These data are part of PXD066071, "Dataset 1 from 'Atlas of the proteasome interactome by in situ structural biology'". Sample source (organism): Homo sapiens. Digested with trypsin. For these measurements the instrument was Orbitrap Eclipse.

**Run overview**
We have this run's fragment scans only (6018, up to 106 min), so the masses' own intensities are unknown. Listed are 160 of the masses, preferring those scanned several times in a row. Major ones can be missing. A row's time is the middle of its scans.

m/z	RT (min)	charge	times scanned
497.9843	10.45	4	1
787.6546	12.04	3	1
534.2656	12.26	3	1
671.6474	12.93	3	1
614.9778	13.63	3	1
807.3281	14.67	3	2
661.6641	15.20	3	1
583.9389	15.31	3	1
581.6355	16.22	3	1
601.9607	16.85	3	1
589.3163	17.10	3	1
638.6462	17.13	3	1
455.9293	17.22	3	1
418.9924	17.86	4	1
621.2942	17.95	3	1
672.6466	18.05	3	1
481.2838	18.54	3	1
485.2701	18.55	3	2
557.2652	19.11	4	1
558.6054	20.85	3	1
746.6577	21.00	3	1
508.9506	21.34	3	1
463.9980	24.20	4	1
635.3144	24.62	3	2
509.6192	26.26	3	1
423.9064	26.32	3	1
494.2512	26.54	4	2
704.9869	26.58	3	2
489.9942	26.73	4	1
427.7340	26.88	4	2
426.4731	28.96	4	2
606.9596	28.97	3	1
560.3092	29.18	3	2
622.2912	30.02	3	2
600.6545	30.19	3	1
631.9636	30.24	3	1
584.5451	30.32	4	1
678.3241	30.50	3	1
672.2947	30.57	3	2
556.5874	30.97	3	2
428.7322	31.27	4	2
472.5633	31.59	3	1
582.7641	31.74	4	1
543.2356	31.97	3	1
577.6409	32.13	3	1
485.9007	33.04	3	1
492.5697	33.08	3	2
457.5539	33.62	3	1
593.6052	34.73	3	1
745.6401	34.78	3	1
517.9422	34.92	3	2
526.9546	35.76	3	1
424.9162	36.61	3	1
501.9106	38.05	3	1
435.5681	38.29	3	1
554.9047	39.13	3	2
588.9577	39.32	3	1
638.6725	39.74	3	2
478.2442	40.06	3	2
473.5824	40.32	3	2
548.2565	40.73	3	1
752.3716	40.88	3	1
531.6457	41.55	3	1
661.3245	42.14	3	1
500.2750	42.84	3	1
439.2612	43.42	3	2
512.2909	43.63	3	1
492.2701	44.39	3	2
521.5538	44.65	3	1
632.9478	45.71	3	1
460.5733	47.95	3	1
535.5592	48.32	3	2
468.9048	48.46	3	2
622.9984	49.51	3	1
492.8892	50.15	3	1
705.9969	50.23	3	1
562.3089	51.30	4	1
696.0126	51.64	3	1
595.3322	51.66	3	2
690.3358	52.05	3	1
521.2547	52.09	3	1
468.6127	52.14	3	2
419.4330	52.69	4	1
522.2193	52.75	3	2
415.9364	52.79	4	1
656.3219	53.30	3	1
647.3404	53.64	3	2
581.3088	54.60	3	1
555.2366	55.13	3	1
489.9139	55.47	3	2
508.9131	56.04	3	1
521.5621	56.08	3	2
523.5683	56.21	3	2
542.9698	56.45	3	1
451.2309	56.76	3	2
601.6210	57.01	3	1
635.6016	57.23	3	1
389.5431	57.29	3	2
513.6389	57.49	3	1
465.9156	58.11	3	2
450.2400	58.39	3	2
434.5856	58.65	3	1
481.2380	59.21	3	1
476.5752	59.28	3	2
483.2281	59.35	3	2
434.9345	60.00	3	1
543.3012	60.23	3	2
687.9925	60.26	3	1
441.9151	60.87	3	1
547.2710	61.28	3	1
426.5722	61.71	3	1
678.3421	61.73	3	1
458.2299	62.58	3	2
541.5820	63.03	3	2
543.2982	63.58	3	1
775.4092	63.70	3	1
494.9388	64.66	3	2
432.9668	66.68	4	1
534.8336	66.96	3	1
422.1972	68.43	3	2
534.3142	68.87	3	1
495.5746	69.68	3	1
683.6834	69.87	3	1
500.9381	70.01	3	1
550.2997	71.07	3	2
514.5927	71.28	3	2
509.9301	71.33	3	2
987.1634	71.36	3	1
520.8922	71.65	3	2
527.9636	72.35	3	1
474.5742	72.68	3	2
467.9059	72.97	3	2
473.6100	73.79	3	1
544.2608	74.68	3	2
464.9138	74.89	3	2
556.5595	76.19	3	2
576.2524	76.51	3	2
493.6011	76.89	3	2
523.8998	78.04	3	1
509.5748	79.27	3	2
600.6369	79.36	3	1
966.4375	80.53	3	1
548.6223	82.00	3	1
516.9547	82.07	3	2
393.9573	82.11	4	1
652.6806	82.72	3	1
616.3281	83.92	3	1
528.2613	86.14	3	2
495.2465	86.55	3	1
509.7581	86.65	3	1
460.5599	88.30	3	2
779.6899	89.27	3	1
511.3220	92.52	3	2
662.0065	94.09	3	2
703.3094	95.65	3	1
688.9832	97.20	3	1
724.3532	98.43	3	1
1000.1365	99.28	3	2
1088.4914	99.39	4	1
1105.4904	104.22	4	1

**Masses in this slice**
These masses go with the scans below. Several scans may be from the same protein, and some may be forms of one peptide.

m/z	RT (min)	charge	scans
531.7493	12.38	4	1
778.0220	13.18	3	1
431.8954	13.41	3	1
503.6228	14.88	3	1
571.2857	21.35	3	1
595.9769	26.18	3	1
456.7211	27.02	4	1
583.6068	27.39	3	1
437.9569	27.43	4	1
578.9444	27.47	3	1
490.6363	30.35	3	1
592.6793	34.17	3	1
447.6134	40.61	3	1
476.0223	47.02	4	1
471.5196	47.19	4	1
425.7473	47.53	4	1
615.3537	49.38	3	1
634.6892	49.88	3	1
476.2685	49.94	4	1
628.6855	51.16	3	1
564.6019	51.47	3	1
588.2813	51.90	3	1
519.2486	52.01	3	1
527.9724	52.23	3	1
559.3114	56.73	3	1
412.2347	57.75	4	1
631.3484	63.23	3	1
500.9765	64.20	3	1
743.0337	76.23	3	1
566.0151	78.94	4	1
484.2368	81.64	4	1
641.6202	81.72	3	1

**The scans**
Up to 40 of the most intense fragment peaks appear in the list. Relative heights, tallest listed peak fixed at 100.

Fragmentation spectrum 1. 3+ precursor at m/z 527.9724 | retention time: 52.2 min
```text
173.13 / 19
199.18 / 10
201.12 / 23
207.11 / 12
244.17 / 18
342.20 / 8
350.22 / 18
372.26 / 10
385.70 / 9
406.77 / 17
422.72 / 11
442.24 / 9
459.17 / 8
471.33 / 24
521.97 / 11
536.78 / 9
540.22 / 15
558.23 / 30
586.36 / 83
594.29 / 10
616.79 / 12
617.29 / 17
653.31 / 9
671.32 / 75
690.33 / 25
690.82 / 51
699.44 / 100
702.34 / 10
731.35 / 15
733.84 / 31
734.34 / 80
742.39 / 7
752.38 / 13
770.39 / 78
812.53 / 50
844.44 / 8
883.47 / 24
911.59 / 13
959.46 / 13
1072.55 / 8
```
Peptide: C(cam)PNSVLVIIDVKPK
Posterior probability: 0.95
Source protein: 26S proteasome non-ATPase regulatory subunit 7 (PSMD7, P51665)
Peak assignments: y6 = 699.44 | y5 = 586.36 | b7 = 770.39 | b6 = 671.32 | y7 = 812.53 | b5 = 558.23 | y4 = 471.33 | b8 = 883.47 | y6²⁺ = 350.22 | y2 = 244.17 | y7²⁺ = 406.77 | b5-H2O = 540.22 | y8 = 911.59 | b7-H2O = 752.38 | precursor-H2O³⁺ = 521.97 | y3 = 372.26 | b6-H2O = 653.31 | IID internal = 342.20 | b4 = 459.17 | a7 = 742.39

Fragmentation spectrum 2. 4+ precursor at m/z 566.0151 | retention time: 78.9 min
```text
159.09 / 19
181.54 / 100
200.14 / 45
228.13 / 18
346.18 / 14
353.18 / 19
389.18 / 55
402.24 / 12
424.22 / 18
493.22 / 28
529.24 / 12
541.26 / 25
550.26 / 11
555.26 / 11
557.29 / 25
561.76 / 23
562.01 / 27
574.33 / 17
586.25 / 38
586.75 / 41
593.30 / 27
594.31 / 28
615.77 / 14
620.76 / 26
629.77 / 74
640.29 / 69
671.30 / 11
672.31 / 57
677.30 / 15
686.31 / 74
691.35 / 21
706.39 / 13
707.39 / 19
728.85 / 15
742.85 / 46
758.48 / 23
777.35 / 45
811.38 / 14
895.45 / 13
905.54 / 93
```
Peptide: GLVYIQQTDDSLIHFC(cam)WK and a calcium ion in place of two protons (+37.947 Da), position not fixed by the fragments
Posterior probability: 0.40
Alternatives: anything else (prob. 0.60)
Source protein: Proteasomal ubiquitin receptor ADRM1 (ADRM1, Q16186), if the peptide is right
Peak assignments: y4 = 640.29 | y5²⁺ = 389.18 | y5 = 777.35 | y3 = 493.22 | precursor-NH3⁴⁺+i = 562.01 | precursor-NH3⁴⁺ = 561.76 | imm W = 159.09 | b14²⁺ = 811.38

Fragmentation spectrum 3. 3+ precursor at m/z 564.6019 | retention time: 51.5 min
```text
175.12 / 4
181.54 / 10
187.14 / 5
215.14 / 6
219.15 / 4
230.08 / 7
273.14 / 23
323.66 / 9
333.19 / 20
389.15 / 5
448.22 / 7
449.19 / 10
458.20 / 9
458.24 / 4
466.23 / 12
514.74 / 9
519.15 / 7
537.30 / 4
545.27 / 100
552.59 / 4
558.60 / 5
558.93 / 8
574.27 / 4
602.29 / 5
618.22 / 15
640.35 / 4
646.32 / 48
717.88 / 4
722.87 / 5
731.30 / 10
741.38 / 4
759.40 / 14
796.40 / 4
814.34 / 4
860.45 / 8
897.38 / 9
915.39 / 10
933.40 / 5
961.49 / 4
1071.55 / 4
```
Peptide: NDC(cam)EVLTTLTPDTGR
Posterior probability: 0.99
Source protein: 26S proteasome non-ATPase regulatory subunit 4 (PSMD4, P55036) (or a close relative)
Peak assignments: y5 = 545.27 | y6 = 646.32 | y5²⁺ = 273.14 | y3 = 333.19 | b5 = 618.22 | y7 = 759.40 | b6 = 731.30 | b8-H2O = 915.39 | y6²⁺ = 323.66 | y8 = 860.45 | precursor-NH3³⁺ = 558.93 | y4 = 448.22 | b4 = 519.15 | b2 = 230.08 | LT internal = 215.14 | LT-CO internal = 187.14 | precursor-H2O³⁺ = 558.60 | b8 = 933.40 | C(cam)EV internal = 389.15 | b7-H2O = 814.34 | y9 = 961.49 | y7-H2O = 741.38 | y1 = 175.12

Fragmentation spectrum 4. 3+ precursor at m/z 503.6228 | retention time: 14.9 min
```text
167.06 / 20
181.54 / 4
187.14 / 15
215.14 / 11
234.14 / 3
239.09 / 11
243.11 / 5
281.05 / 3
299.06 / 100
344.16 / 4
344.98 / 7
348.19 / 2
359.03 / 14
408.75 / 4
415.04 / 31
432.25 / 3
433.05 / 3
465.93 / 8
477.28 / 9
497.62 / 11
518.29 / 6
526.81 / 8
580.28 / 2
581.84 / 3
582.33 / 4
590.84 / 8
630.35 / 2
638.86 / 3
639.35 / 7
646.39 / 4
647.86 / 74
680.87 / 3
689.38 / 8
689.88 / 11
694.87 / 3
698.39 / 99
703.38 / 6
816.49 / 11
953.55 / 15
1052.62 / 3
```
Peptide: ITNQVHGLKGLNSK
Posterior probability: 0.99
Source protein: 26S proteasome non-ATPase regulatory subunit 7 (PSMD7, P51665)
Peak assignments: y13²⁺ = 698.39 | y12²⁺ = 647.86 | a2 = 187.14 | y9 = 953.55 | b2 = 215.14 | precursor-H2O³⁺ = 497.62 | y8 = 816.49 | y13-NH3²⁺ = 689.88 | y9²⁺ = 477.28 | y13³⁺ = 465.93 | y11²⁺ = 590.84 | y13-H2O²⁺ = 689.38 | y10²⁺ = 526.81 | y12-NH3²⁺ = 639.35 | y5 = 518.29 | NQ internal = 243.11 | TNQ internal = 344.16 | y11-NH3²⁺ = 582.33 | y8²⁺ = 408.75 | y6 = 646.39 | y10 = 1052.62 | y11-H2O²⁺ = 581.84 | y12³⁺ = 432.25 | y2 = 234.14 | y12-H2O²⁺ = 638.86 | y3 = 348.19

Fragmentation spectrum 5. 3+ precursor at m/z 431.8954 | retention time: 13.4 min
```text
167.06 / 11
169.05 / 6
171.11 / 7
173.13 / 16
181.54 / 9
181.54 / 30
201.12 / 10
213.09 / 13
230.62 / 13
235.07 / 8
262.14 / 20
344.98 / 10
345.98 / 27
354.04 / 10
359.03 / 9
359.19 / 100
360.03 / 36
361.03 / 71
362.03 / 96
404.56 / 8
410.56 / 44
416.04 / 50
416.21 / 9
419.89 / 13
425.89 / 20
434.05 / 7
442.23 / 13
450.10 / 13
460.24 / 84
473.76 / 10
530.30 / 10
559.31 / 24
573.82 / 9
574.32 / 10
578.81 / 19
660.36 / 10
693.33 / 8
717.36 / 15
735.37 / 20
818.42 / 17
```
Peptide: M(ox)SLKGTTVTPDK
Posterior probability: 0.99
Source protein: Proteasomal ubiquitin receptor ADRM1 (ADRM1, Q16186)
Peak assignments: y3 = 359.19 | y4 = 460.24 | precursor-CH4SO³⁺ = 410.56 | y5 = 559.31 | precursor-H2O³⁺ = 425.89 | b7 = 735.37 | y2 = 262.14 | y8 = 818.42 | SL-CO internal = 173.13 | b7-H2O = 717.36 | PD internal = 213.09 | y4²⁺ = 230.62 | y4-H2O = 442.23 | y9²⁺ = 473.76 | y6 = 660.36 | y10²⁺ = 530.30 | y11²⁺+i = 574.32 | SL internal = 201.12 | y11²⁺ = 573.82 | b2 = 235.07

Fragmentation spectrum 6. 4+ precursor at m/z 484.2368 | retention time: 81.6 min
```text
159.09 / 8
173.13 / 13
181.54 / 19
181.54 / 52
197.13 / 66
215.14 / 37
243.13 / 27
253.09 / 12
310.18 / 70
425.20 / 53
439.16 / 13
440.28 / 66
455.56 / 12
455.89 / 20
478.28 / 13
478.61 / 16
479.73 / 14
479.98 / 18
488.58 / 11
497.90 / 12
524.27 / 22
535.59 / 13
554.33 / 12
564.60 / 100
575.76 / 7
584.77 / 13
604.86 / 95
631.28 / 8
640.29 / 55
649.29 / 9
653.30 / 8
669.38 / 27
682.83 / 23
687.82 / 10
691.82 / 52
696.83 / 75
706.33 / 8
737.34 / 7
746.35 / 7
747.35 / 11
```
Peptide: EISLWFKPEELVDYK + a calcium ion in place of two protons (+37.947 Da) (site open)
Posterior probability: 0.90
Source protein: Isoform 3 of Nucleoside diphosphate kinase B (NME2, P22392-2) (or a close relative)
Peak assignments: y13³⁺ = 564.60 | b11-H2O²⁺ = 696.83 | y2 = 310.18 | b10-H2O²⁺ = 640.29 | y3 = 425.20 | a2 = 215.14 | b2 = 243.13 | y4 = 524.27 | precursor-NH3⁴⁺ = 479.98 | precursor-H2O⁴⁺ = 479.73 | b9²⁺ = 584.77 | y12³⁺ = 535.59 | y11³⁺ = 497.90 | b10²⁺ = 649.29 | y10²⁺ = 653.30 | imm W = 159.09 | b9-H2O²⁺ = 575.76 | y11²⁺ = 746.35 | y11-H2O²⁺ = 737.34

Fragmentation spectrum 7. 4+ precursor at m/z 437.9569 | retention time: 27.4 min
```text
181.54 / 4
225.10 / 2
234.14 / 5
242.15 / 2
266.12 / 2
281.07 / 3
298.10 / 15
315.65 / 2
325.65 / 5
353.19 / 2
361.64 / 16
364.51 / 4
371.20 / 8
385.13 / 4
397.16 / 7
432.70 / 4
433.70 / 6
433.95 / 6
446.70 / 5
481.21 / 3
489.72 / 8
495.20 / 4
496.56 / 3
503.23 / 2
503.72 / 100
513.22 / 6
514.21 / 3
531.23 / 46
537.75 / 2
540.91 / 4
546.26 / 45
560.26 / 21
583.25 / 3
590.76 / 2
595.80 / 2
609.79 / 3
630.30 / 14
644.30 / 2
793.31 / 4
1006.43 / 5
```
Peptide: LQAQQDAVNIVC(cam)HSK plus a calcium ion in place of two protons (+37.947 Da), site not determined
Posterior probability: 0.90
Source protein: 26S proteasome non-ATPase regulatory subunit 4 (PSMD4, P55036)
Peak assignments: y4 = 531.23 | y5 = 630.30 | y3 = 371.20 | VC(cam)H internal = 397.16 | y4-H2O = 513.22 | precursor-NH3⁴⁺ = 433.70 | precursor-NH3⁴⁺+i = 433.95 | b9 = 1006.43 | y2 = 234.14 | C(cam)HS internal = 385.13 | b7 = 793.31 | y4-NH3 = 514.21 | b2 = 242.15 | y5²⁺ = 315.65 | y3-H2O = 353.19 | y10²⁺ = 590.76 | y4²⁺ = 266.12 | y13³⁺ = 503.23

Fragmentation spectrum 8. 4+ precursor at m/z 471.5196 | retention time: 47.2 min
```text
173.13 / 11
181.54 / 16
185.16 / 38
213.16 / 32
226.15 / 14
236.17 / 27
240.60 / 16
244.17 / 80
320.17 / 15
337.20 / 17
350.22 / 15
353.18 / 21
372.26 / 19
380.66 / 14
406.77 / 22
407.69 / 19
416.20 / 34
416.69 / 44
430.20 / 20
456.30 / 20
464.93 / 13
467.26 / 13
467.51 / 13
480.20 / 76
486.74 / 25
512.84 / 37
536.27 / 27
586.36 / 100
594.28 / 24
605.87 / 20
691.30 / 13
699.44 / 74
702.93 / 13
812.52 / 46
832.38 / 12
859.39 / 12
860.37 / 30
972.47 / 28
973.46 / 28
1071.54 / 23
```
Compared with scan 1, this peptide measures about 301.15 Da heavier. Shared peaks include scan 1's y2, y3, y5, y6, y6²⁺, y7 and y7²⁺. Moved by the same mass: that scan's b5 to 859.39 (b7 here), b6 to 972.47 (b8 here), b7 to 1071.54 (b9 here).
Peptide: RYC(cam)PNS(-h2o)VLVIIDVKPK
Posterior probability: 0.90
Source protein: 26S proteasome non-ATPase regulatory subunit 7 (PSMD7, P51665)
Peak assignments: y5 = 586.36 | y2 = 244.17 | b3 = 480.20 | y6 = 699.44 | y7 = 812.52 | VL-CO internal = 185.16 | y9²⁺ = 512.84 | VL internal = 213.16 | b8 = 972.47 | b9²⁺ = 536.27 | y4²⁺ = 236.17 | b8²⁺ = 486.74 | b9 = 1071.54 | y7²⁺ = 406.77 | b7²⁺ = 430.20 | y8²⁺ = 456.30 | y3 = 372.26 | b3²⁺ = 240.60 | b2 = 320.17 | y6²⁺ = 350.22 | y2-H2O = 226.15 | b6²⁺ = 380.66 | precursor-NH3⁴⁺+i = 467.51 | b5 = 691.30 | precursor-NH3⁴⁺ = 467.26 | b7 = 859.39

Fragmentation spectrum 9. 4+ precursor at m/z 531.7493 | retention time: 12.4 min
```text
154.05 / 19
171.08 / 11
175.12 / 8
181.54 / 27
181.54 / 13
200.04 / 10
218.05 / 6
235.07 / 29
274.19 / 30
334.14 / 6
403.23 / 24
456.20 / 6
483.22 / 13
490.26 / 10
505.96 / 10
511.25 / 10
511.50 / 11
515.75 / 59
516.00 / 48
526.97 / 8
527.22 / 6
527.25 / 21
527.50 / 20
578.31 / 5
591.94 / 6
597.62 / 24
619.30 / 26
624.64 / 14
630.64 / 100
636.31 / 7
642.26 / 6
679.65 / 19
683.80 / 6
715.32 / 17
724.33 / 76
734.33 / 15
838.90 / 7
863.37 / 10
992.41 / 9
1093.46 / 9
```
Peptide: SM(ox)VNTKPEKTEEDSEEVR
Posterior probability: 0.99
Source protein: Hsp90 co-chaperone Cdc37 (CDC37, Q16543)
Peak assignments: y16³⁺ = 630.64 | y12²⁺ = 724.33 | precursor-CH4SO⁴⁺ = 515.75 | precursor-CH4SO⁴⁺+i = 516.00 | y2 = 274.19 | b2 = 235.07 | y5 = 619.30 | y15³⁺ = 597.62 | y3 = 403.23 | precursor-H2O⁴⁺ = 527.25 | precursor-NH3⁴⁺ = 527.50 | y17³⁺ = 679.65 | y12-H2O²⁺ = 715.32 | y6 = 734.33 | y12³⁺ = 483.22 | b2-CH4SO = 171.08 | y7 = 863.37 | y9 = 1093.46 | y8 = 992.41 | y1 = 175.12 | y14²⁺ = 838.90 | b3 = 334.14

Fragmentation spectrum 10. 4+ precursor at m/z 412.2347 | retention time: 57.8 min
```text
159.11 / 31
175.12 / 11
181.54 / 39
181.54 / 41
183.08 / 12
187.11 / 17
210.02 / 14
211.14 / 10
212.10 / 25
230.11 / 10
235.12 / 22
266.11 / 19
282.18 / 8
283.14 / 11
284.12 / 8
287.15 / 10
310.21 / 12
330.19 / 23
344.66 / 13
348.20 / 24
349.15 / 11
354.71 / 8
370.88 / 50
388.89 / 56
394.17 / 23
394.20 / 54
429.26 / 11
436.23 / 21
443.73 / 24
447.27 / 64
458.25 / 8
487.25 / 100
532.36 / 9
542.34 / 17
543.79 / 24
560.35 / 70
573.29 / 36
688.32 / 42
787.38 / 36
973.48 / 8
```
Peptide: HPLVLLSVVDHFNR
Posterior probability: 0.99
Source protein: 26S proteasome non-ATPase regulatory subunit 7 (PSMD7, P51665)
Peak assignments: y8²⁺ = 487.25 | b5 = 560.35 | b4 = 447.27 | y6²⁺ = 394.20 | y5 = 688.32 | y4 = 573.29 | y6 = 787.38 | SV-CO internal = 159.11 | b3 = 348.20 | y7²⁺ = 443.73 | y9²⁺ = 543.79 | b3-H2O = 330.19 | b2 = 235.12 | y3 = 436.23 | SV internal = 187.11 | b5-H2O = 542.34 | y5²⁺ = 344.66 | PLV internal = 310.21 | b4-H2O = 429.26 | y1 = 175.12 | y4²⁺ = 287.15 | y5³⁺ = 230.11 | PL internal = 211.14 | a5 = 532.36 | y8 = 973.48

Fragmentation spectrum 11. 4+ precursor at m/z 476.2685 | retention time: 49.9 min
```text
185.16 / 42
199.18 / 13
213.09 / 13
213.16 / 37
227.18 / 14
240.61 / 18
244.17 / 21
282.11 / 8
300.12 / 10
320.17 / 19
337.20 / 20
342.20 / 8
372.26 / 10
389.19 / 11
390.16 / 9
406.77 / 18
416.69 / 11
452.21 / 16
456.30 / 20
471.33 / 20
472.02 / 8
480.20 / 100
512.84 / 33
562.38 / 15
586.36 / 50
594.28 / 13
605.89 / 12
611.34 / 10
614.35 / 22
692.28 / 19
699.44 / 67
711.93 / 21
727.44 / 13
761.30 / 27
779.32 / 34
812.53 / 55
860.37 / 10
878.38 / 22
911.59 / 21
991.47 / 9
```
Compared with scan 8, the neutral mass is about 19.00 Da heavier. The peaks in common include scan 8's y2, y3, y5, y6, y7, y7²⁺, y8²⁺ and y9²⁺. Shifted by that mass, divided by the ion's charge: scan 8's b6²⁺ to 390.16, b7 to 878.38, b8 to 991.47.
Peptide: RYC(cam)PN(deam)SVLVIIDVKPK
Posterior probability: 0.98
Source protein: 26S proteasome non-ATPase regulatory subunit 7 (PSMD7, P51665)
Peak assignments: b3 = 480.20 | y6 = 699.44 | y7 = 812.53 | y5 = 586.36 | VL-CO internal = 185.16 | VL internal = 213.16 | b6 = 779.32 | y9²⁺ = 512.84 | b6-H2O = 761.30 | b7 = 878.38 | y2 = 244.17 | y13²⁺ = 711.93 | y8 = 911.59 | y8²⁺ = 456.30 | y4 = 471.33 | b5 = 692.28 | b2 = 320.17 | y7²⁺ = 406.77 | b3²⁺ = 240.61 | a3 = 452.21 | y10²⁺ = 562.38 | II internal = 227.18 | PN(deam) internal = 213.09 | II-CO internal = 199.18 | y11²⁺ = 605.89 | PN(deam)S internal = 300.12 | b7-H2O = 860.37 | PN(deam)SVLV internal = 611.34 | y3 = 372.26 | b8 = 991.47 | b6²⁺ = 390.16 | IID internal = 342.20 | precursor-NH3⁴⁺ = 472.02 | PN(deam)S-H2O internal = 282.11

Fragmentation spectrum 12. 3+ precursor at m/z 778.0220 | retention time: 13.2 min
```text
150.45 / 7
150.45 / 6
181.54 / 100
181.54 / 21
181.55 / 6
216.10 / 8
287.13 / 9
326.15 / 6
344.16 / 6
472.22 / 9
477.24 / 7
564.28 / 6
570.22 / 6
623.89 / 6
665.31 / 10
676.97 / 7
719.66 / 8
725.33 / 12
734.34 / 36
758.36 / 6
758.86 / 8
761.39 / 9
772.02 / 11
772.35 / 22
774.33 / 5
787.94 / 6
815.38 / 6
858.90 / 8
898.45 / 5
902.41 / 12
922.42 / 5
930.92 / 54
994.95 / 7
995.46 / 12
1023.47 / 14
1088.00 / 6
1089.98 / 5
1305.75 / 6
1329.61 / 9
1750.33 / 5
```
Peptide: SAGAGQGSSNSVSDTGAHGVQGSSAR
Posterior probability: 0.99
Source protein: Histone-lysine N-methyltransferase SETD5 (SETD5, Q9C0A6)
Peak assignments: y20²⁺ = 930.92 | precursor-NH3³⁺ = 772.35 | y22²⁺ = 1023.47 | y24³⁺ = 725.33 | y19²⁺ = 902.41 | y21²⁺+i = 995.46 | precursor-H2O³⁺ = 772.02 | y14²⁺ = 665.31 | b6 = 472.22 | y8 = 761.39 | b4 = 287.13 | y14 = 1329.61 | b3 = 216.10 | y18²⁺ = 858.90 | y16²⁺+i = 758.86 | y5 = 477.24 | y21²⁺ = 994.95 | b5-H2O = 326.15 | y16²⁺ = 758.36 | b5 = 344.16 | y17²⁺ = 815.38 | y12²⁺ = 564.28 | y20-NH3²⁺ = 922.42 | y9 = 898.45

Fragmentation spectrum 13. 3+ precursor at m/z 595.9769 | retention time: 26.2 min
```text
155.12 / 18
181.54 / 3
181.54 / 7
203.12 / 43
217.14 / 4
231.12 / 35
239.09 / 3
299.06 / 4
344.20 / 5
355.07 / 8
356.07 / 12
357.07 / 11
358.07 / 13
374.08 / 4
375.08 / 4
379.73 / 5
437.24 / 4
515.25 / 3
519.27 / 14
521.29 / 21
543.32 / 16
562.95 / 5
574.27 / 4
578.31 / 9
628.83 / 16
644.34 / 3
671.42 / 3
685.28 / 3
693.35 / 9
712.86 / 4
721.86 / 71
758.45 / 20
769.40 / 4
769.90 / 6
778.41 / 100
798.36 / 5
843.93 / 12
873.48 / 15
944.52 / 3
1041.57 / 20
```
Peptide: VMLGETNPADSKPGTIR
Posterior probability: 0.99
Source protein: Isoform 3 of Nucleoside diphosphate kinase B (NME2, P22392-2) (or a close relative)
Peak assignments: y15²⁺ = 778.41 | y14²⁺ = 721.86 | a2 = 203.12 | b2 = 231.12 | y10²⁺ = 521.29 | y10 = 1041.57 | y7 = 758.45 | y5 = 543.32 | y12²⁺ = 628.83 | y8 = 873.48 | y15³⁺ = 519.27 | y16²⁺ = 843.93 | y11²⁺ = 578.31 | y13²⁺ = 693.35 | y15-NH3²⁺ = 769.90 | y7²⁺ = 379.73 | y16³⁺ = 562.95 | b3 = 344.20 | y15-H2O²⁺ = 769.40 | y14-H2O²⁺ = 712.86 | y8²⁺ = 437.24 | y9 = 944.52 | y6 = 671.42

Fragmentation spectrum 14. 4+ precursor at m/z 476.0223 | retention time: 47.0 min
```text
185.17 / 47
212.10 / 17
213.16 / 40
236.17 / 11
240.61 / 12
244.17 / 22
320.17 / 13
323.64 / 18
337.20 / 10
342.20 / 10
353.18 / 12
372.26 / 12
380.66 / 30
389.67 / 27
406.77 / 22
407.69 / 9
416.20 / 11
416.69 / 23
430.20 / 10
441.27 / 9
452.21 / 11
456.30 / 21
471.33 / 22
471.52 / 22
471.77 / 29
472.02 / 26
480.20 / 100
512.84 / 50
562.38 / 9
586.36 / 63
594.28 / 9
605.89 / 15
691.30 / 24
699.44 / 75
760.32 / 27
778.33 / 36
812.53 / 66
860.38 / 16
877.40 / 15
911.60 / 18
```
Relative to scan 11, the neutral mass is about 0.98 Da lighter. The peaks in common include scan 11's y6, y7, y7²⁺, y8, y8²⁺, y9²⁺, y10²⁺ and y11²⁺. Moved by the same mass, divided by the ion's charge: scan 11's b5 to 691.30, b6 to 778.33, b6²⁺ to 389.67, b7 to 877.40.
Peptide: RYC(cam)PNSVLVIIDVKPK
Posterior probability: 0.99
Source protein: 26S proteasome non-ATPase regulatory subunit 7 (PSMD7, P51665)
Peak assignments: b3 = 480.20 | y6 = 699.44 | y7 = 812.53 | y5 = 586.36 | y9²⁺ = 512.84 | VL-CO internal = 185.17 | VL internal = 213.16 | b6 = 778.33 | b6-H2O²⁺ = 380.66 | precursor-NH3⁴⁺ = 471.77 | b6-H2O = 760.32 | b6²⁺ = 389.67 | precursor-NH3⁴⁺+i = 472.02 | b5 = 691.30 | y7²⁺ = 406.77 | y4 = 471.33 | y2 = 244.17 | precursor-H2O⁴⁺ = 471.52 | y8²⁺ = 456.30 | y8 = 911.60 | PN internal = 212.10 | b7-NH3 = 860.38 | y11²⁺ = 605.89 | b7 = 877.40 | b2 = 320.17 | b3²⁺ = 240.61 | y3 = 372.26 | a3 = 452.21 | y4²⁺ = 236.17 | b7-H2O²⁺ = 430.20 | IID internal = 342.20 | VIID internal = 441.27 | y10²⁺ = 562.38

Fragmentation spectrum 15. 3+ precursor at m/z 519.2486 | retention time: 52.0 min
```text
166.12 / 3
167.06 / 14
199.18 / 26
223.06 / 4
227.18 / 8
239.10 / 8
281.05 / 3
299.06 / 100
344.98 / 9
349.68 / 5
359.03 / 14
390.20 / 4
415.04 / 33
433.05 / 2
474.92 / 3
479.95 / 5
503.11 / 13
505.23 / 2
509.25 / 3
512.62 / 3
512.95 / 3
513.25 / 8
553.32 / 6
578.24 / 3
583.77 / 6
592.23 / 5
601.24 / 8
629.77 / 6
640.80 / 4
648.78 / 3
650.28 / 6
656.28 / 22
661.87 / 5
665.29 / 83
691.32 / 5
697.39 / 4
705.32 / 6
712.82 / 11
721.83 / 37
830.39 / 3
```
Peptide: IIAFVGSPVEDNEK plus a calcium ion in place of two protons (+37.947 Da), site not determined
Posterior probability: 0.40
Alternatives: anything else (prob. 0.60)
Source protein: 26S proteasome non-ATPase regulatory subunit 4 (PSMD4, P55036), if the peptide is right
Peak assignments: y12²⁺ = 665.29 | y13²⁺ = 721.83 | a2 = 199.18 | y12-H2O²⁺ = 656.28 | y13-H2O²⁺ = 712.82 | precursor-H2O³⁺ = 513.25 | b2 = 227.18 | y11²⁺ = 629.77 | y3 = 390.20 | y4 = 505.23

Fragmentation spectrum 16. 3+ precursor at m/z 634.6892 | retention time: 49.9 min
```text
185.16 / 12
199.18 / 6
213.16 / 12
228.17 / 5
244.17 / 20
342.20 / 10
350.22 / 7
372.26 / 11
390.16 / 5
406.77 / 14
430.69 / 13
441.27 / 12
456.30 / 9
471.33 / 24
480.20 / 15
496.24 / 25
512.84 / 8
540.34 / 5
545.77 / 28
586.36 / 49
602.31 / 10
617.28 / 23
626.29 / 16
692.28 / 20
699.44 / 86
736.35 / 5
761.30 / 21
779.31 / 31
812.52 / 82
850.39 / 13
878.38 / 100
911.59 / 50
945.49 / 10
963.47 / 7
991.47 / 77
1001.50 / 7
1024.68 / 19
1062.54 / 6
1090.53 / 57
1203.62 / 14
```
Same neutral mass as scan 11, at another charge and at about the same time. The peaks in common include scan 11's y4, y5, y6, y7, y7²⁺, y8, y8²⁺ and y9²⁺.
Peptide: RYC(cam)PN(deam)SVLVIIDVKPK
Posterior probability: 0.95
Source protein: 26S proteasome non-ATPase regulatory subunit 7 (PSMD7, P51665)
Peak assignments: b7 = 878.38 | y6 = 699.44 | y7 = 812.52 | b8 = 991.47 | b9 = 1090.53 | y8 = 911.59 | y5 = 586.36 | b6 = 779.31 | b9²⁺ = 545.77 | b8²⁺ = 496.24 | y4 = 471.33 | b6-H2O = 761.30 | b5 = 692.28 | y2 = 244.17 | y9 = 1024.68 | b3 = 480.20 | b10 = 1203.62 | y7²⁺ = 406.77 | b7-H2O²⁺ = 430.69 | a7 = 850.39 | VL-CO internal = 185.16 | VIID internal = 441.27 | VL internal = 213.16 | y3 = 372.26 | b10²⁺ = 602.31 | IID internal = 342.20 | y8²⁺ = 456.30 | y9²⁺ = 512.84 | y6²⁺ = 350.22 | a8 = 963.47 | a9 = 1062.54 | VK internal = 228.17 | b6²⁺ = 390.16

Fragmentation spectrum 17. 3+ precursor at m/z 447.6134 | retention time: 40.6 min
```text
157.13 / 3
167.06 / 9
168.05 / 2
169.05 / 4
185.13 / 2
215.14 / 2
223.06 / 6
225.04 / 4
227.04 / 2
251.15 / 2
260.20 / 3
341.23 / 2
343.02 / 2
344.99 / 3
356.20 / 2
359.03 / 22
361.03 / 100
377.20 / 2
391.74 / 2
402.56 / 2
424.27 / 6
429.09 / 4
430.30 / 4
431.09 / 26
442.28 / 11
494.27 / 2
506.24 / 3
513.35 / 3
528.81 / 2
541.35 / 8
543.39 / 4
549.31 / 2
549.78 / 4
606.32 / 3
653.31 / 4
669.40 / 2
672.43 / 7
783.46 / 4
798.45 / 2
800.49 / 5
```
Peptide: RAITVQEIAVLK
Posterior probability: 0.99
Source protein: Pseudouridylate synthase 7 homolog (PUS7, Q96PZ0)
Peak assignments: b4 = 442.28 | b5 = 541.35 | y6 = 672.43 | b4-H2O = 424.27 | y7 = 800.49 | y7-NH3 = 783.46 | y4 = 430.30 | y5 = 543.39 | y2 = 260.20 | a5 = 513.35 | b7 = 798.45 | b6 = 669.40 | b3 = 341.23 | y7-H2O²⁺ = 391.74

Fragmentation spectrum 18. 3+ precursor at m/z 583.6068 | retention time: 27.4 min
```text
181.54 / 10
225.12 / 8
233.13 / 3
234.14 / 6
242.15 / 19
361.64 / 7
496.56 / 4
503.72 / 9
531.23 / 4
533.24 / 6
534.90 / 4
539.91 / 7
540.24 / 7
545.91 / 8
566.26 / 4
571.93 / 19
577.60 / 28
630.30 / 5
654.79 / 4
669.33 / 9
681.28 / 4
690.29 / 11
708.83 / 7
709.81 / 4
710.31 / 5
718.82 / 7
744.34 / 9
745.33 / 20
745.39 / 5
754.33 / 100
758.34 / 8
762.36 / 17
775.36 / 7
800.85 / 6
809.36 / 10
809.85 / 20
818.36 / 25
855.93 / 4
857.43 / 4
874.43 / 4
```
Same neutral mass as scan 7, at another charge and at about the same time. The peaks in common include scan 7's b2, y2, y4 and y5.
Peptide: LQAQQDAVNIVC(cam)HSK + a calcium ion in place of two protons (+37.947 Da) (site open)
Posterior probability: 0.90
Source protein: 26S proteasome non-ATPase regulatory subunit 4 (PSMD4, P55036)
Peak assignments: y13²⁺ = 754.33 | precursor-H2O³⁺ = 577.60 | y14²⁺ = 818.36 | y14-NH3²⁺ = 809.85 | y13-H2O²⁺ = 745.33 | b2 = 242.15 | y14-H2O²⁺ = 809.36 | b13²⁺ = 758.34 | y14³⁺ = 545.91 | b2-NH3 = 225.12 | y12²⁺ = 718.82 | y2 = 234.14 | y5 = 630.30 | y12-NH3²⁺ = 710.31 | y7 = 857.43 | y4 = 531.23 | y11²⁺ = 654.79 | y12-H2O²⁺ = 709.81

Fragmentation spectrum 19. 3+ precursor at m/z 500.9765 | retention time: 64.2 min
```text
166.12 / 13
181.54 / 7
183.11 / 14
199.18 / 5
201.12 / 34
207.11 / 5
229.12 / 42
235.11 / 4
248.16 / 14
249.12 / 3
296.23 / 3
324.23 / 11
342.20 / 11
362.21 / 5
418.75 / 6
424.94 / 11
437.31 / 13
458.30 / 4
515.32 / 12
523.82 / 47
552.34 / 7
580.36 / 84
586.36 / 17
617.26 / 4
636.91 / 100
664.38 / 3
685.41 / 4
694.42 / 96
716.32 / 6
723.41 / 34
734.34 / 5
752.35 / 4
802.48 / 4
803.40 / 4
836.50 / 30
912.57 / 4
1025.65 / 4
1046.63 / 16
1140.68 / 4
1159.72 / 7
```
Peptide: LLDLIPLQTPHKL
Posterior probability: 0.30
Alternatives: LLLDIPLQTPHKL (prob. 0.30); LLLDPILQTPHKL (prob. 0.10); anything else (prob. 0.30)
Peak assignments, assuming the first: y12²⁺ = 694.42 | y10²⁺ = 580.36 | y9²⁺ = 523.82 | LD internal = 229.12 | LD-CO internal = 201.12 | y6 = 723.41 | y7 = 836.50 | y9 = 1046.63 | LIPL internal = 437.31 | LIP internal = 324.23 | b3 = 342.20 | y10 = 1159.72 | y7²⁺ = 418.75 | a2 = 199.18 | y6²⁺ = 362.21 | b12²⁺ = 685.41

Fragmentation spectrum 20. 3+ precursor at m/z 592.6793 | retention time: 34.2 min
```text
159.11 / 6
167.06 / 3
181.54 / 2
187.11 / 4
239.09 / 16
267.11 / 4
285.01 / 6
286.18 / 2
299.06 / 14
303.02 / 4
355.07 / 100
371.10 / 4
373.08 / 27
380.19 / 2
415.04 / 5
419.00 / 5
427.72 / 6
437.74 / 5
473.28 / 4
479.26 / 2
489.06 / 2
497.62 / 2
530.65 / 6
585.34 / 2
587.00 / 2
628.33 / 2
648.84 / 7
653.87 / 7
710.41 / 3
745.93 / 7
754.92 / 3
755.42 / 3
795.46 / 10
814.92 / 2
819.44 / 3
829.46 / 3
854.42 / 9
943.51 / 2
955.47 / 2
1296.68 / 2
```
Peptide: SVVALHNLINNKIANR
Posterior probability: 0.90
Source protein: 26S proteasome non-ATPase regulatory subunit 7 (PSMD7, P51665)
Peak assignments: y14²⁺ = 795.46 | y13²⁺ = 745.93 | y11²⁺ = 653.87 | y14³⁺ = 530.65 | a2 = 159.11 | b2 = 187.11 | y4 = 473.28 | y12²⁺ = 710.41 | y7 = 829.46 | y13³⁺ = 497.62 | y10²⁺ = 585.34 | b3 = 286.18 | precursor-NH3³⁺ = 587.00

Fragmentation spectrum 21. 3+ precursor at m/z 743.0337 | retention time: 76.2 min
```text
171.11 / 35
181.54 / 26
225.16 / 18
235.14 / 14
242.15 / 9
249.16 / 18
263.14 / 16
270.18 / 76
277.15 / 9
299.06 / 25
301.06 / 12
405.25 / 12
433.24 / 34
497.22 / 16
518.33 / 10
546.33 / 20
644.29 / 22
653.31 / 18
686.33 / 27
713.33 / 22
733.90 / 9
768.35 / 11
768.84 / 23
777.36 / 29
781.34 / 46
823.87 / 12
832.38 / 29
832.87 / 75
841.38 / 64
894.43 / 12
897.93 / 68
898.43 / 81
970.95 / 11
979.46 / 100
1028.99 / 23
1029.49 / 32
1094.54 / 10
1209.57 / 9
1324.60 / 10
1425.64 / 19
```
Peptide: GLVYIQQTDDSLIHFC(cam)W(kyn)K
Posterior probability: 0.90
Source protein: Proteasomal ubiquitin receptor ADRM1 (ADRM1, Q16186)
Peak assignments: y15²⁺ = 979.46 | y14²⁺+i = 898.43 | b3 = 270.18 | y13-NH3²⁺ = 832.87 | y14²⁺ = 897.93 | y13²⁺ = 841.38 | y5 = 781.34 | b2 = 171.11 | b4 = 433.24 | y16²⁺+i = 1029.49 | y12²⁺ = 777.36 | y13-H2O²⁺ = 832.38 | y16³⁺ = 686.33 | y16²⁺ = 1028.99 | y12-NH3²⁺ = 768.84 | y11²⁺ = 713.33 | y4 = 644.29 | b5 = 546.33 | y11 = 1425.64 | y15³⁺ = 653.31 | YI-CO internal = 249.16 | VY internal = 263.14 | y3 = 497.22 | VY-CO internal = 235.14 | a4 = 405.25 | y6 = 894.43 | y15-NH3²⁺ = 970.95 | y12-H2O²⁺ = 768.35 | a5 = 518.33 | y10 = 1324.60 | y8 = 1094.54 | YI internal = 277.15 | IQ internal = 242.15 | y9 = 1209.57

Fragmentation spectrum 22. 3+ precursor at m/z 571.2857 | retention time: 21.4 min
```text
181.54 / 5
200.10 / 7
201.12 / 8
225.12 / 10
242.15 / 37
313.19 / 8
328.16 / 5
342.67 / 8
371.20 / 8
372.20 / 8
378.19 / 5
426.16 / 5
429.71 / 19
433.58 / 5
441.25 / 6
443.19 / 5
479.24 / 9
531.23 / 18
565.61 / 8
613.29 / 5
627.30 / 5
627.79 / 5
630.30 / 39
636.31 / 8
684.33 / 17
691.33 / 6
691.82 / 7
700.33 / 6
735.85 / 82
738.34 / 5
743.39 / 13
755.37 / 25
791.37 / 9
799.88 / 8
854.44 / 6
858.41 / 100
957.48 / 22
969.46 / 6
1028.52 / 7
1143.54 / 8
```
Compared with scan 7, this peptide measures about 36.96 Da lighter. The peaks in common include scan 7's b2, y3, y4 and y5. Moved by the same mass: that scan's b9 to 969.46.
Peptide: LQAQQDAVN(deam)IVC(cam)HSK
Posterior probability: 0.99
Source protein: 26S proteasome non-ATPase regulatory subunit 4 (PSMD4, P55036)
Peak assignments: y7 = 858.41 | y13²⁺ = 735.85 | y5 = 630.30 | b2 = 242.15 | b7 = 755.37 | y8 = 957.48 | y7²⁺ = 429.71 | y4 = 531.23 | b6 = 684.33 | y6 = 743.39 | b2-NH3 = 225.12 | y8²⁺ = 479.24 | y14-NH3²⁺ = 791.37 | y10 = 1143.54 | y14²⁺ = 799.88 | y11²⁺ = 636.31 | y6²⁺ = 372.20 | y3 = 371.20 | b3 = 313.19 | precursor-NH3³⁺ = 565.61 | QA internal = 200.10 | y9 = 1028.52 | y12-NH3²⁺ = 691.82 | y12²⁺ = 700.33 | b4 = 441.25 | b9 = 969.46 | b8 = 854.44 | y12-H2O²⁺ = 691.33 | AQQD internal = 443.19 | y11-NH3²⁺ = 627.79 | b7-NH3 = 738.34 | QAQ internal = 328.16 | y11-H2O²⁺ = 627.30

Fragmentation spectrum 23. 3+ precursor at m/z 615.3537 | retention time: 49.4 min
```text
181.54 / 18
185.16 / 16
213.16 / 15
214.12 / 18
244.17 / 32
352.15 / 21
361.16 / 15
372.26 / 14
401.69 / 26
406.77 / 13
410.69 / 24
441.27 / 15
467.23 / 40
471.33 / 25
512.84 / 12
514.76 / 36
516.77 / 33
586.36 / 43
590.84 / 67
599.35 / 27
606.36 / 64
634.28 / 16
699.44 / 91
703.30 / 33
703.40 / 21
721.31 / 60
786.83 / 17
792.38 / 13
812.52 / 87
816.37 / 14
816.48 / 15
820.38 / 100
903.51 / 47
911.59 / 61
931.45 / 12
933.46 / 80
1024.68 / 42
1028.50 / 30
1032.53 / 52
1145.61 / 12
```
Relative to scan 14, the neutral mass is about 57.02 Da lighter. Recurring here: scan 14's y3, y4, y5, y6, y7, y7²⁺, y8 and y9²⁺. Moved by the same mass, divided by the ion's charge: scan 14's b5 to 634.28, b6 to 721.31, b6²⁺ to 361.16, b7 to 820.38.
Peptide: RYCPNSVLVIIDVKPK
Posterior probability: 0.99
Source protein: 26S proteasome non-ATPase regulatory subunit 7 (PSMD7, P51665)
Peak assignments: b7 = 820.38 | y6 = 699.44 | y7 = 812.52 | b8 = 933.46 | y8 = 911.59 | b6 = 721.31 | b9 = 1032.53 | y5 = 586.36 | y9 = 1024.68 | b8²⁺ = 467.23 | b9²⁺ = 516.77 | b6-H2O = 703.30 | y2 = 244.17 | b7-H2O²⁺ = 401.69 | y4 = 471.33 | b7²⁺ = 410.69 | b6-H2O²⁺ = 352.15 | VL-CO internal = 185.16 | b5 = 634.28 | VIID internal = 441.27 | b6²⁺ = 361.16 | VL internal = 213.16 | y3 = 372.26 | a7 = 792.38 | y7²⁺ = 406.77 | b10 = 1145.61 | y9²⁺ = 512.84

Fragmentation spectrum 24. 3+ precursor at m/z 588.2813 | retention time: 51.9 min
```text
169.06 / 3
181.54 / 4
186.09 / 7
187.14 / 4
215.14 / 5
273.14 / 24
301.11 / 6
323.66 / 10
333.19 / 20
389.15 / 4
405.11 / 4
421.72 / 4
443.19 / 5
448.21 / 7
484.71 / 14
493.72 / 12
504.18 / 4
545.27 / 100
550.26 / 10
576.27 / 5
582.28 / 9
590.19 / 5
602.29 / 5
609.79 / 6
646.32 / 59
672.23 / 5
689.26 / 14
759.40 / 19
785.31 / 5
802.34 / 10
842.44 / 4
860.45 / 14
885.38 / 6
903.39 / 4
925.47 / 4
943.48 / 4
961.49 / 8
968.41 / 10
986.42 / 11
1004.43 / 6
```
Compared with scan 3, this peptide measures about 71.04 Da heavier. Shared peaks include scan 3's y4, y5, y5²⁺, y6, y6²⁺, y7, y8 and y9. Shifted by that mass: that scan's b2 to 301.11 (b3 here), b4 to 590.19 (b5 here), b5 to 689.26 (b6 here), b6 to 802.34 (b7 here), b8 to 1004.43 (b9 here).
Peptide: ANDC(cam)EVLTTLTPDTGR
Posterior probability: 0.99
Source protein: 26S proteasome non-ATPase regulatory subunit 4 (PSMD4, P55036)
Peak assignments: y5 = 545.27 | y6 = 646.32 | y5²⁺ = 273.14 | y3 = 333.19 | y7 = 759.40 | b6 = 689.26 | y8 = 860.45 | b9-H2O = 986.42 | b7 = 802.34 | y6²⁺ = 323.66 | precursor-H2O³⁺ = 582.28 | y9 = 961.49 | b2 = 186.09 | y4 = 448.21 | b8-H2O = 885.38 | b9 = 1004.43 | b3 = 301.11 | b6-NH3 = 672.23 | LT internal = 215.14 | b5 = 590.19 | b7-NH3 = 785.31 | LT-CO internal = 187.14 | DC(cam)EV internal = 504.18 | y9-H2O = 943.48 | y8-H2O = 842.44 | DC(cam)E internal = 405.11 | b8 = 903.39 | y8-H2O²⁺ = 421.72 | C(cam)EV internal = 389.15 | b2-NH3 = 169.06

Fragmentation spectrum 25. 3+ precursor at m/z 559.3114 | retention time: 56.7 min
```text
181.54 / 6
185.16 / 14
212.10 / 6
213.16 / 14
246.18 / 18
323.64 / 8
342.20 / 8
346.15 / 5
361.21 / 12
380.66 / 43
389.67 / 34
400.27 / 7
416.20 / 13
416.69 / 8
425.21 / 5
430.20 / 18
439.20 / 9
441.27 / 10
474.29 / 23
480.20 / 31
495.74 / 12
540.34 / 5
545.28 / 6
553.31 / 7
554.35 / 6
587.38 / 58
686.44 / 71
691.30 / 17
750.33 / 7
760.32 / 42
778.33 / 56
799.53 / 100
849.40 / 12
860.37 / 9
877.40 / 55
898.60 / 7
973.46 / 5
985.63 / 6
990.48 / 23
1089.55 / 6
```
Against scan 14, the neutral mass is about 225.15 Da lighter. The peaks in common include that scan's b3, b5, b6, b6²⁺ and b7. Shifted by that mass: that scan's y4 to 246.18 (y2 here), y5 to 361.21 (y3 here), y6 to 474.29 (y4 here), y7 to 587.38 (y5 here), y8 to 686.44 (y6 here).
Peptide: RYC(cam)PNSVLVIIDVK
Posterior probability: 0.99
Source protein: 26S proteasome non-ATPase regulatory subunit 7 (PSMD7, P51665)
Peak assignments: y7 = 799.53 | y6 = 686.44 | y5 = 587.38 | b6 = 778.33 | b7 = 877.40 | b6-H2O²⁺ = 380.66 | b6-H2O = 760.32 | b6²⁺ = 389.67 | b3 = 480.20 | b8 = 990.48 | y4 = 474.29 | b7-H2O²⁺ = 430.20 | y2 = 246.18 | b5 = 691.30 | VL internal = 213.16 | VL-CO internal = 185.16 | a7 = 849.40 | y3 = 361.21 | b8²⁺ = 495.74 | VIID internal = 441.27 | b7-NH3 = 860.37 | b7²⁺ = 439.20 | IID internal = 342.20 | y8 = 898.60 | a6 = 750.33 | precursor-H2O³⁺ = 553.31 | y7²⁺ = 400.27 | b9²⁺ = 545.28 | PN internal = 212.10 | b9 = 1089.55 | y9 = 985.63 | b5²⁺ = 346.15 | b8-NH3 = 973.46

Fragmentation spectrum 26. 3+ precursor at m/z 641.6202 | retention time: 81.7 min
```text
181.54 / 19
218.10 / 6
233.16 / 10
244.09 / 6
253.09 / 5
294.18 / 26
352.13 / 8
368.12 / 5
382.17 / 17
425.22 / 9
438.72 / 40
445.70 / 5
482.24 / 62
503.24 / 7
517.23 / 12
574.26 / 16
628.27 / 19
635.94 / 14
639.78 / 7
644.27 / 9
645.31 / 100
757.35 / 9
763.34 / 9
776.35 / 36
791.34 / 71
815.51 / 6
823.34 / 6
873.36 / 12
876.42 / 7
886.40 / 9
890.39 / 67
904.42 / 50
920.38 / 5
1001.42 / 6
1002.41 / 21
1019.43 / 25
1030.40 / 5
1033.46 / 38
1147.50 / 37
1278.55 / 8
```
Peptide: FLDHDYLENMYGMFK
Posterior probability: 0.99
Source protein: 26S proteasome non-ATPase regulatory subunit 7 (PSMD7, P51665)
Peak assignments: y5 = 645.31 | b6 = 791.34 | y7 = 890.39 | y4 = 482.24 | b7 = 904.42 | b8 = 1033.46 | b9 = 1147.50 | y6 = 776.35 | y2 = 294.18 | y8 = 1019.43 | y8-NH3 = 1002.41 | b5 = 628.27 | b9²⁺ = 574.26 | precursor-NH3³⁺ = 635.94 | b8²⁺ = 517.23 | y7-NH3 = 873.36 | a2 = 233.16 | a6 = 763.34 | y3 = 425.22 | MYG internal = 352.13 | b10 = 1278.55 | b10²⁺ = 639.78 | a7 = 876.42 | y13-NH3²⁺ = 823.34 | y8-H2O = 1001.42 | EN internal = 244.09 | DHD internal = 368.12 | y7²⁺ = 445.70 | DH internal = 253.09

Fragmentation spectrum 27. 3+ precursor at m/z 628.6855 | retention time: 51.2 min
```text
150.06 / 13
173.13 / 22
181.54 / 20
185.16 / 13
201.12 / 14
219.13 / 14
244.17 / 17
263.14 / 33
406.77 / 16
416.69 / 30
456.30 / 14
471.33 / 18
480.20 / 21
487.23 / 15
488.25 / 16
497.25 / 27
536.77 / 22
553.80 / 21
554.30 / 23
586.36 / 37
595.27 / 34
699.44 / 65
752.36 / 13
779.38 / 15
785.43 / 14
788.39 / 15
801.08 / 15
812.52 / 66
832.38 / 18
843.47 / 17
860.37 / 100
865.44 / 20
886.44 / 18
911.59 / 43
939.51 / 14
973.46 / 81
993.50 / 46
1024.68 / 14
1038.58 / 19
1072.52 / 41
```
Relative to scan 14, this peptide measures about 17.03 Da lighter. The peaks in common include that scan's y2, y4, y5, y6, y7, y7²⁺, y8 and y8²⁺. Shifted by that mass: scan 14's b7 to 860.37.
Peptide: RYC(cam)PN(-nh3)SVLVIIDVKPK
Posterior probability: 0.70
Alternatives: anything else (prob. 0.30)
Source protein: 26S proteasome non-ATPase regulatory subunit 7 (PSMD7, P51665), if the peptide is right
Peak assignments: b7 = 860.37 | b8 = 973.46 | y7 = 812.52 | y6 = 699.44 | y8 = 911.59 | b9 = 1072.52 | y5 = 586.36 | b9²⁺ = 536.77 | b3 = 480.20 | a7 = 832.38 | y4 = 471.33 | y2 = 244.17 | y7²⁺ = 406.77 | b8²⁺ = 487.23 | y9 = 1024.68 | y8²⁺ = 456.30

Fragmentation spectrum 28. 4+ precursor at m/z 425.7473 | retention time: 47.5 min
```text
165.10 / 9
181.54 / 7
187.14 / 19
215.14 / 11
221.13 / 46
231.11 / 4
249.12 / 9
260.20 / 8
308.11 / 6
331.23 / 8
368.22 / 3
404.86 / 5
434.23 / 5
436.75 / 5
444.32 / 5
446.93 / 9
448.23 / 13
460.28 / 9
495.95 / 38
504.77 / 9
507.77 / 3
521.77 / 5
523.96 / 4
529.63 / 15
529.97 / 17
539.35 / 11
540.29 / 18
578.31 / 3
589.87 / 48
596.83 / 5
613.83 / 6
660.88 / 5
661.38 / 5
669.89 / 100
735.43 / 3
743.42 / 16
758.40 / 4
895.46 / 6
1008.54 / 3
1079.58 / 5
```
Peptide: ITFC(cam)TGIRVAHLALK
Posterior probability: 0.99
Source protein: 26S proteasome non-ATPase regulatory subunit 4 (PSMD4, P55036)
Peak assignments: y12²⁺ = 669.89 | y11²⁺ = 589.87 | TF-CO internal = 221.13 | y13³⁺ = 495.95 | a2 = 187.14 | y14³⁺+i = 529.97 | y13²⁺ = 743.42 | y14³⁺ = 529.63 | b2 = 215.14 | y10²⁺ = 539.35 | y12³⁺ = 446.93 | TF internal = 249.12 | y2 = 260.20 | y3 = 331.23 | FC(cam) internal = 308.11 | y4 = 444.32 | y12-NH3²⁺ = 661.38 | y12-H2O²⁺ = 660.88 | TF-H2O internal = 231.11

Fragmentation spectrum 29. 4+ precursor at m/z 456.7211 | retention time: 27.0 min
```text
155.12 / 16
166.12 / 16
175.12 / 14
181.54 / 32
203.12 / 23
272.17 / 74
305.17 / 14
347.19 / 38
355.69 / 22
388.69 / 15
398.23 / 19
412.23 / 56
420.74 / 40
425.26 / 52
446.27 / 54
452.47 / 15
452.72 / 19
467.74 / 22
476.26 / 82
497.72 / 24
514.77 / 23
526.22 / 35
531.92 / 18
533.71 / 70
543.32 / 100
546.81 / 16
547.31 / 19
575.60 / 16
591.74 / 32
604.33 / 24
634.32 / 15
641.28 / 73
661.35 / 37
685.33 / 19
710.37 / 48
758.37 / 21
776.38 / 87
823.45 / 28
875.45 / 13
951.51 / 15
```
Peptide: VMLGETNPADSKPGTIR and a calcium ion in place of two protons (+37.947 Da), position not fixed by the fragments
Posterior probability: 0.40
Alternatives: anything else (prob. 0.60)
Source protein: Isoform 3 of Nucleoside diphosphate kinase B (NME2, P22392-2) (or a close relative), if the peptide is right
Peak assignments: y5 = 543.32 | y5²⁺ = 272.17 | b12²⁺ = 641.28 | y4 = 446.27 | a2 = 203.12 | precursor-NH3⁴⁺+i = 452.72 | y15³⁺ = 531.92 | y16³⁺ = 575.60 | precursor-NH3⁴⁺ = 452.47 | y1 = 175.12

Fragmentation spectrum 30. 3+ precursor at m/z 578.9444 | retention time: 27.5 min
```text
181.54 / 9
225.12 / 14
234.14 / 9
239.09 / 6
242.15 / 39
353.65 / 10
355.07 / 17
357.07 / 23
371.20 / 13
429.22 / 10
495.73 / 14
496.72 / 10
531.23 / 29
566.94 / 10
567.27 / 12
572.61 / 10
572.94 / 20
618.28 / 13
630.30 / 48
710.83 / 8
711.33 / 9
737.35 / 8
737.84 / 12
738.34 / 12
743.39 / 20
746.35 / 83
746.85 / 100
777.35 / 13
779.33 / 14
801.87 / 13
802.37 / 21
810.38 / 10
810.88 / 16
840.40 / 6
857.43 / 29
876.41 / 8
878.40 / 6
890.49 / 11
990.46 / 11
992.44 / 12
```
Relative to scan 7, this peptide measures about 13.99 Da lighter. Recurring here: scan 7's b2, y2, y3, y4 and y5. Shifted by that mass: scan 7's b7 to 779.33, b9 to 992.44.
Peptide: LQAQQDAVNIVC(cam)HSK with an aluminium ion in place of three protons (+23.958 Da); the site is not settled
Posterior probability: 0.90
Source protein: 26S proteasome non-ATPase regulatory subunit 4 (PSMD4, P55036)
Peak assignments: y5 = 630.30 | b2 = 242.15 | y4 = 531.23 | y7 = 857.43 | y14-H2O²⁺ = 802.37 | precursor-H2O³⁺ = 572.94 | y6 = 743.39 | b2-NH3 = 225.12 | b7 = 779.33 | y3 = 371.20 | y13-H2O²⁺ = 738.34 | b9 = 992.44 | y7²⁺ = 429.22 | y2 = 234.14 | b8 = 878.40 | y7-NH3 = 840.40

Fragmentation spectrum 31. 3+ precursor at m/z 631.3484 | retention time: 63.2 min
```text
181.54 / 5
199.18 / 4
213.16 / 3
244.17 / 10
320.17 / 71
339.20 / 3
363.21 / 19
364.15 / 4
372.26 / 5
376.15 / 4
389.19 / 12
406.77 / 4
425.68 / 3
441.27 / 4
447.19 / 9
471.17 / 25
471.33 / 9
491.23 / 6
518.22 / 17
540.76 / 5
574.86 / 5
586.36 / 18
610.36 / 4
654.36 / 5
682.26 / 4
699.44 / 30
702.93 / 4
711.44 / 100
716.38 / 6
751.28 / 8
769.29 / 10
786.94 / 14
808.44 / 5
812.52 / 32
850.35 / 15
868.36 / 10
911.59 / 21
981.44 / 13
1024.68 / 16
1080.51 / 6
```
Relative to scan 14, this peptide measures about 9.04 Da lighter. Shared peaks include scan 14's y2, y3, y4, y5, y6, y7, y7²⁺ and y8. Moved by the same mass: scan 14's b3 to 471.17, b5 to 682.26, b6 to 769.29, b7 to 868.36.
Peptide: RYC(triox)PNSVLVIIDVKPK
Posterior probability: 0.90
Source protein: 26S proteasome non-ATPase regulatory subunit 7 (PSMD7, P51665)
Peak assignments: y13²⁺ = 711.44 | b2 = 320.17 | y7 = 812.52 | y6 = 699.44 | b3 = 471.17 | y8 = 911.59 | y5 = 586.36 | y9 = 1024.68 | b7-H2O = 850.35 | y14²⁺ = 786.94 | b8 = 981.44 | b6 = 769.29 | y2 = 244.17 | b7 = 868.36 | y4 = 471.33 | b6-H2O = 751.28 | b8²⁺ = 491.23 | b9 = 1080.51 | b9²⁺ = 540.76 | y3 = 372.26 | PNSVLV internal = 610.36 | b5 = 682.26 | VIID internal = 441.27 | y7²⁺ = 406.77 | y13-NH3²⁺ = 702.93 | VL internal = 213.16 | b7-H2O²⁺ = 425.68

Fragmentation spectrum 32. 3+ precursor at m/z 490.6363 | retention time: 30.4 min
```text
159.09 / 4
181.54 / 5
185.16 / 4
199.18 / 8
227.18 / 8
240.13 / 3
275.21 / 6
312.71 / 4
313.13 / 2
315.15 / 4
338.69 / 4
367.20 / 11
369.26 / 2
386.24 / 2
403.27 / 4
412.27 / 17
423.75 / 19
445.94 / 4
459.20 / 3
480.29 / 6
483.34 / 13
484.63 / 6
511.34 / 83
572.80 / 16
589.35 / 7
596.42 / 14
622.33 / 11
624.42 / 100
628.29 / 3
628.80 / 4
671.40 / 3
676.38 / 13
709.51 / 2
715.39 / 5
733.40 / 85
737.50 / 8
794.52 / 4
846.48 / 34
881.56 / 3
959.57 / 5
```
Peptide: RVVGVLLGSWQKK
Posterior probability: 0.99
Source protein: 26S proteasome non-ATPase regulatory subunit 7 (PSMD7, P51665)
Peak assignments: b6 = 624.42 | y6 = 733.40 | b5 = 511.34 | y7 = 846.48 | y7²⁺ = 423.75 | b4 = 412.27 | a6 = 596.42 | a5 = 483.34 | y5 = 676.38 | y6²⁺ = 367.20 | b7 = 737.50 | LL-CO internal = 199.18 | LL internal = 227.18 | y4 = 589.35 | precursor-H2O³⁺ = 484.63 | y8²⁺ = 480.29 | y2 = 275.21 | y8 = 959.57 | y6-H2O = 715.39 | b6²⁺ = 312.71 | b8 = 794.52 | y5²⁺ = 338.69 | imm W = 159.09 | y3 = 403.27 | WQ internal = 315.15 | GSWQ internal = 459.20 | b9 = 881.56 | y3-NH3 = 386.24 | a7 = 709.51 | b7²⁺ = 369.26

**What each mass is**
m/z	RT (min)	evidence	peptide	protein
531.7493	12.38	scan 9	SM(ox)VNTKPEKTEEDSEEVR	CDC37
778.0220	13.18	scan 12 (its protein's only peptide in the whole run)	SAGAGQGSSNSVSDTGAHGVQGSSAR	SETD5 (rests on one peptide)
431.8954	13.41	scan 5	M(ox)SLKGTTVTPDK	ADRM1
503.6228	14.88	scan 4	ITNQVHGLKGLNSK	PSMD7
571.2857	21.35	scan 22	LQAQQDAVN(deam)IVC(cam)HSK	PSMD4
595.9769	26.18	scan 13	VMLGETNPADSKPGTIR	NME2 (or a close relative)
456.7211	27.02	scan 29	VMLGETNPADSKPGTIR + a calcium ion in place of two protons (+37.947 Da) (site open) (only a guess)	NME2 (or a close relative), if the peptide is right
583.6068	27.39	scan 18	LQAQQDAVNIVC(cam)HSK with a calcium ion in place of two protons (+37.947 Da) (unlocalised)	PSMD4
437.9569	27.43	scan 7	LQAQQDAVNIVC(cam)HSK and a calcium ion in place of two protons (+37.947 Da), position not fixed by the fragments	PSMD4
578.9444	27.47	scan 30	LQAQQDAVNIVC(cam)HSK plus an aluminium ion in place of three protons (+23.958 Da), site not determined	PSMD4
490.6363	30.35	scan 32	RVVGVLLGSWQKK	PSMD7
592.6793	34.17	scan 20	SVVALHNLINNKIANR	PSMD7
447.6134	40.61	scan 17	RAITVQEIAVLK	PUS7
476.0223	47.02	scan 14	RYC(cam)PNSVLVIIDVKPK	PSMD7
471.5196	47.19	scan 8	RYC(cam)PNS(-h2o)VLVIIDVKPK	PSMD7
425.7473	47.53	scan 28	ITFC(cam)TGIRVAHLALK	PSMD4
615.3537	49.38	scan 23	RYCPNSVLVIIDVKPK	PSMD7
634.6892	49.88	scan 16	RYC(cam)PN(deam)SVLVIIDVKPK	PSMD7
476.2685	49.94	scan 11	RYC(cam)PN(deam)SVLVIIDVKPK	PSMD7
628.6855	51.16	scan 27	RYC(cam)PN(-nh3)SVLVIIDVKPK (uncertain)	PSMD7, if the peptide is right
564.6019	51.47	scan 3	NDC(cam)EVLTTLTPDTGR	PSMD4 (or a close relative)
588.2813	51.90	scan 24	ANDC(cam)EVLTTLTPDTGR	PSMD4
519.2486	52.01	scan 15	IIAFVGSPVEDNEK plus a calcium ion in place of two protons (+37.947 Da), site not determined (only a guess)	PSMD4, if the peptide is right
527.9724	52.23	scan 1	C(cam)PNSVLVIIDVKPK	PSMD7
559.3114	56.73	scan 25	RYC(cam)PNSVLVIIDVK	PSMD7
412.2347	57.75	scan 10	HPLVLLSVVDHFNR	PSMD7
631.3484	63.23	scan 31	RYC(triox)PNSVLVIIDVKPK	PSMD7
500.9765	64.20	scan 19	LLDLIPLQTPHKL (only a guess)	-
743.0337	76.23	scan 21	GLVYIQQTDDSLIHFC(cam)W(kyn)K	ADRM1
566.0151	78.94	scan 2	GLVYIQQTDDSLIHFC(cam)WK plus a calcium ion in place of two protons (+37.947 Da), site not determined (only a guess)	ADRM1, if the peptide is right
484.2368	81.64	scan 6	EISLWFKPEELVDYK with a calcium ion in place of two protons (+37.947 Da); the site is not settled	NME2 (or a close relative)
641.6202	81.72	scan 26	FLDHDYLENMYGMFK	PSMD7

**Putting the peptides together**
- Scans 1, 4, 8, 10, 11, 14, 16, 20, 23, 25, 26, 31 and 32: 8 peptides of 26S proteasome non-ATPase regulatory subunit 7 (PSMD7, P51665). These scans cover residues 12-25, 34-46, 69-83, 114-129, 191-204 and 268-283 of its 324 residues. Scan 27 may belong here too.
- Scans 3, 7, 18, 22, 24, 28 and 30: 4 peptides of 26S proteasome non-ATPase regulatory subunit 4 (PSMD4, P55036). These scans cover residues 26-40, 55-70 and 84-98 of its 377 residues. 1 of the peptides could also come from a close relative. Scan 15 may belong here too.
- Scans 5 and 21: 2 peptides of Proteasomal ubiquitin receptor ADRM1 (ADRM1, Q16186). These scans cover residues 31-42 and 45-62 of its 407 residues. Scan 2 may belong here too.
- Scans 6 and 13: 2 peptides of Isoform 3 of Nucleoside diphosphate kinase B (NME2, P22392-2). These scans cover residues 89-105 and 244-258 of its 267 residues. Each could also come from a close relative. Scan 29 may belong here too.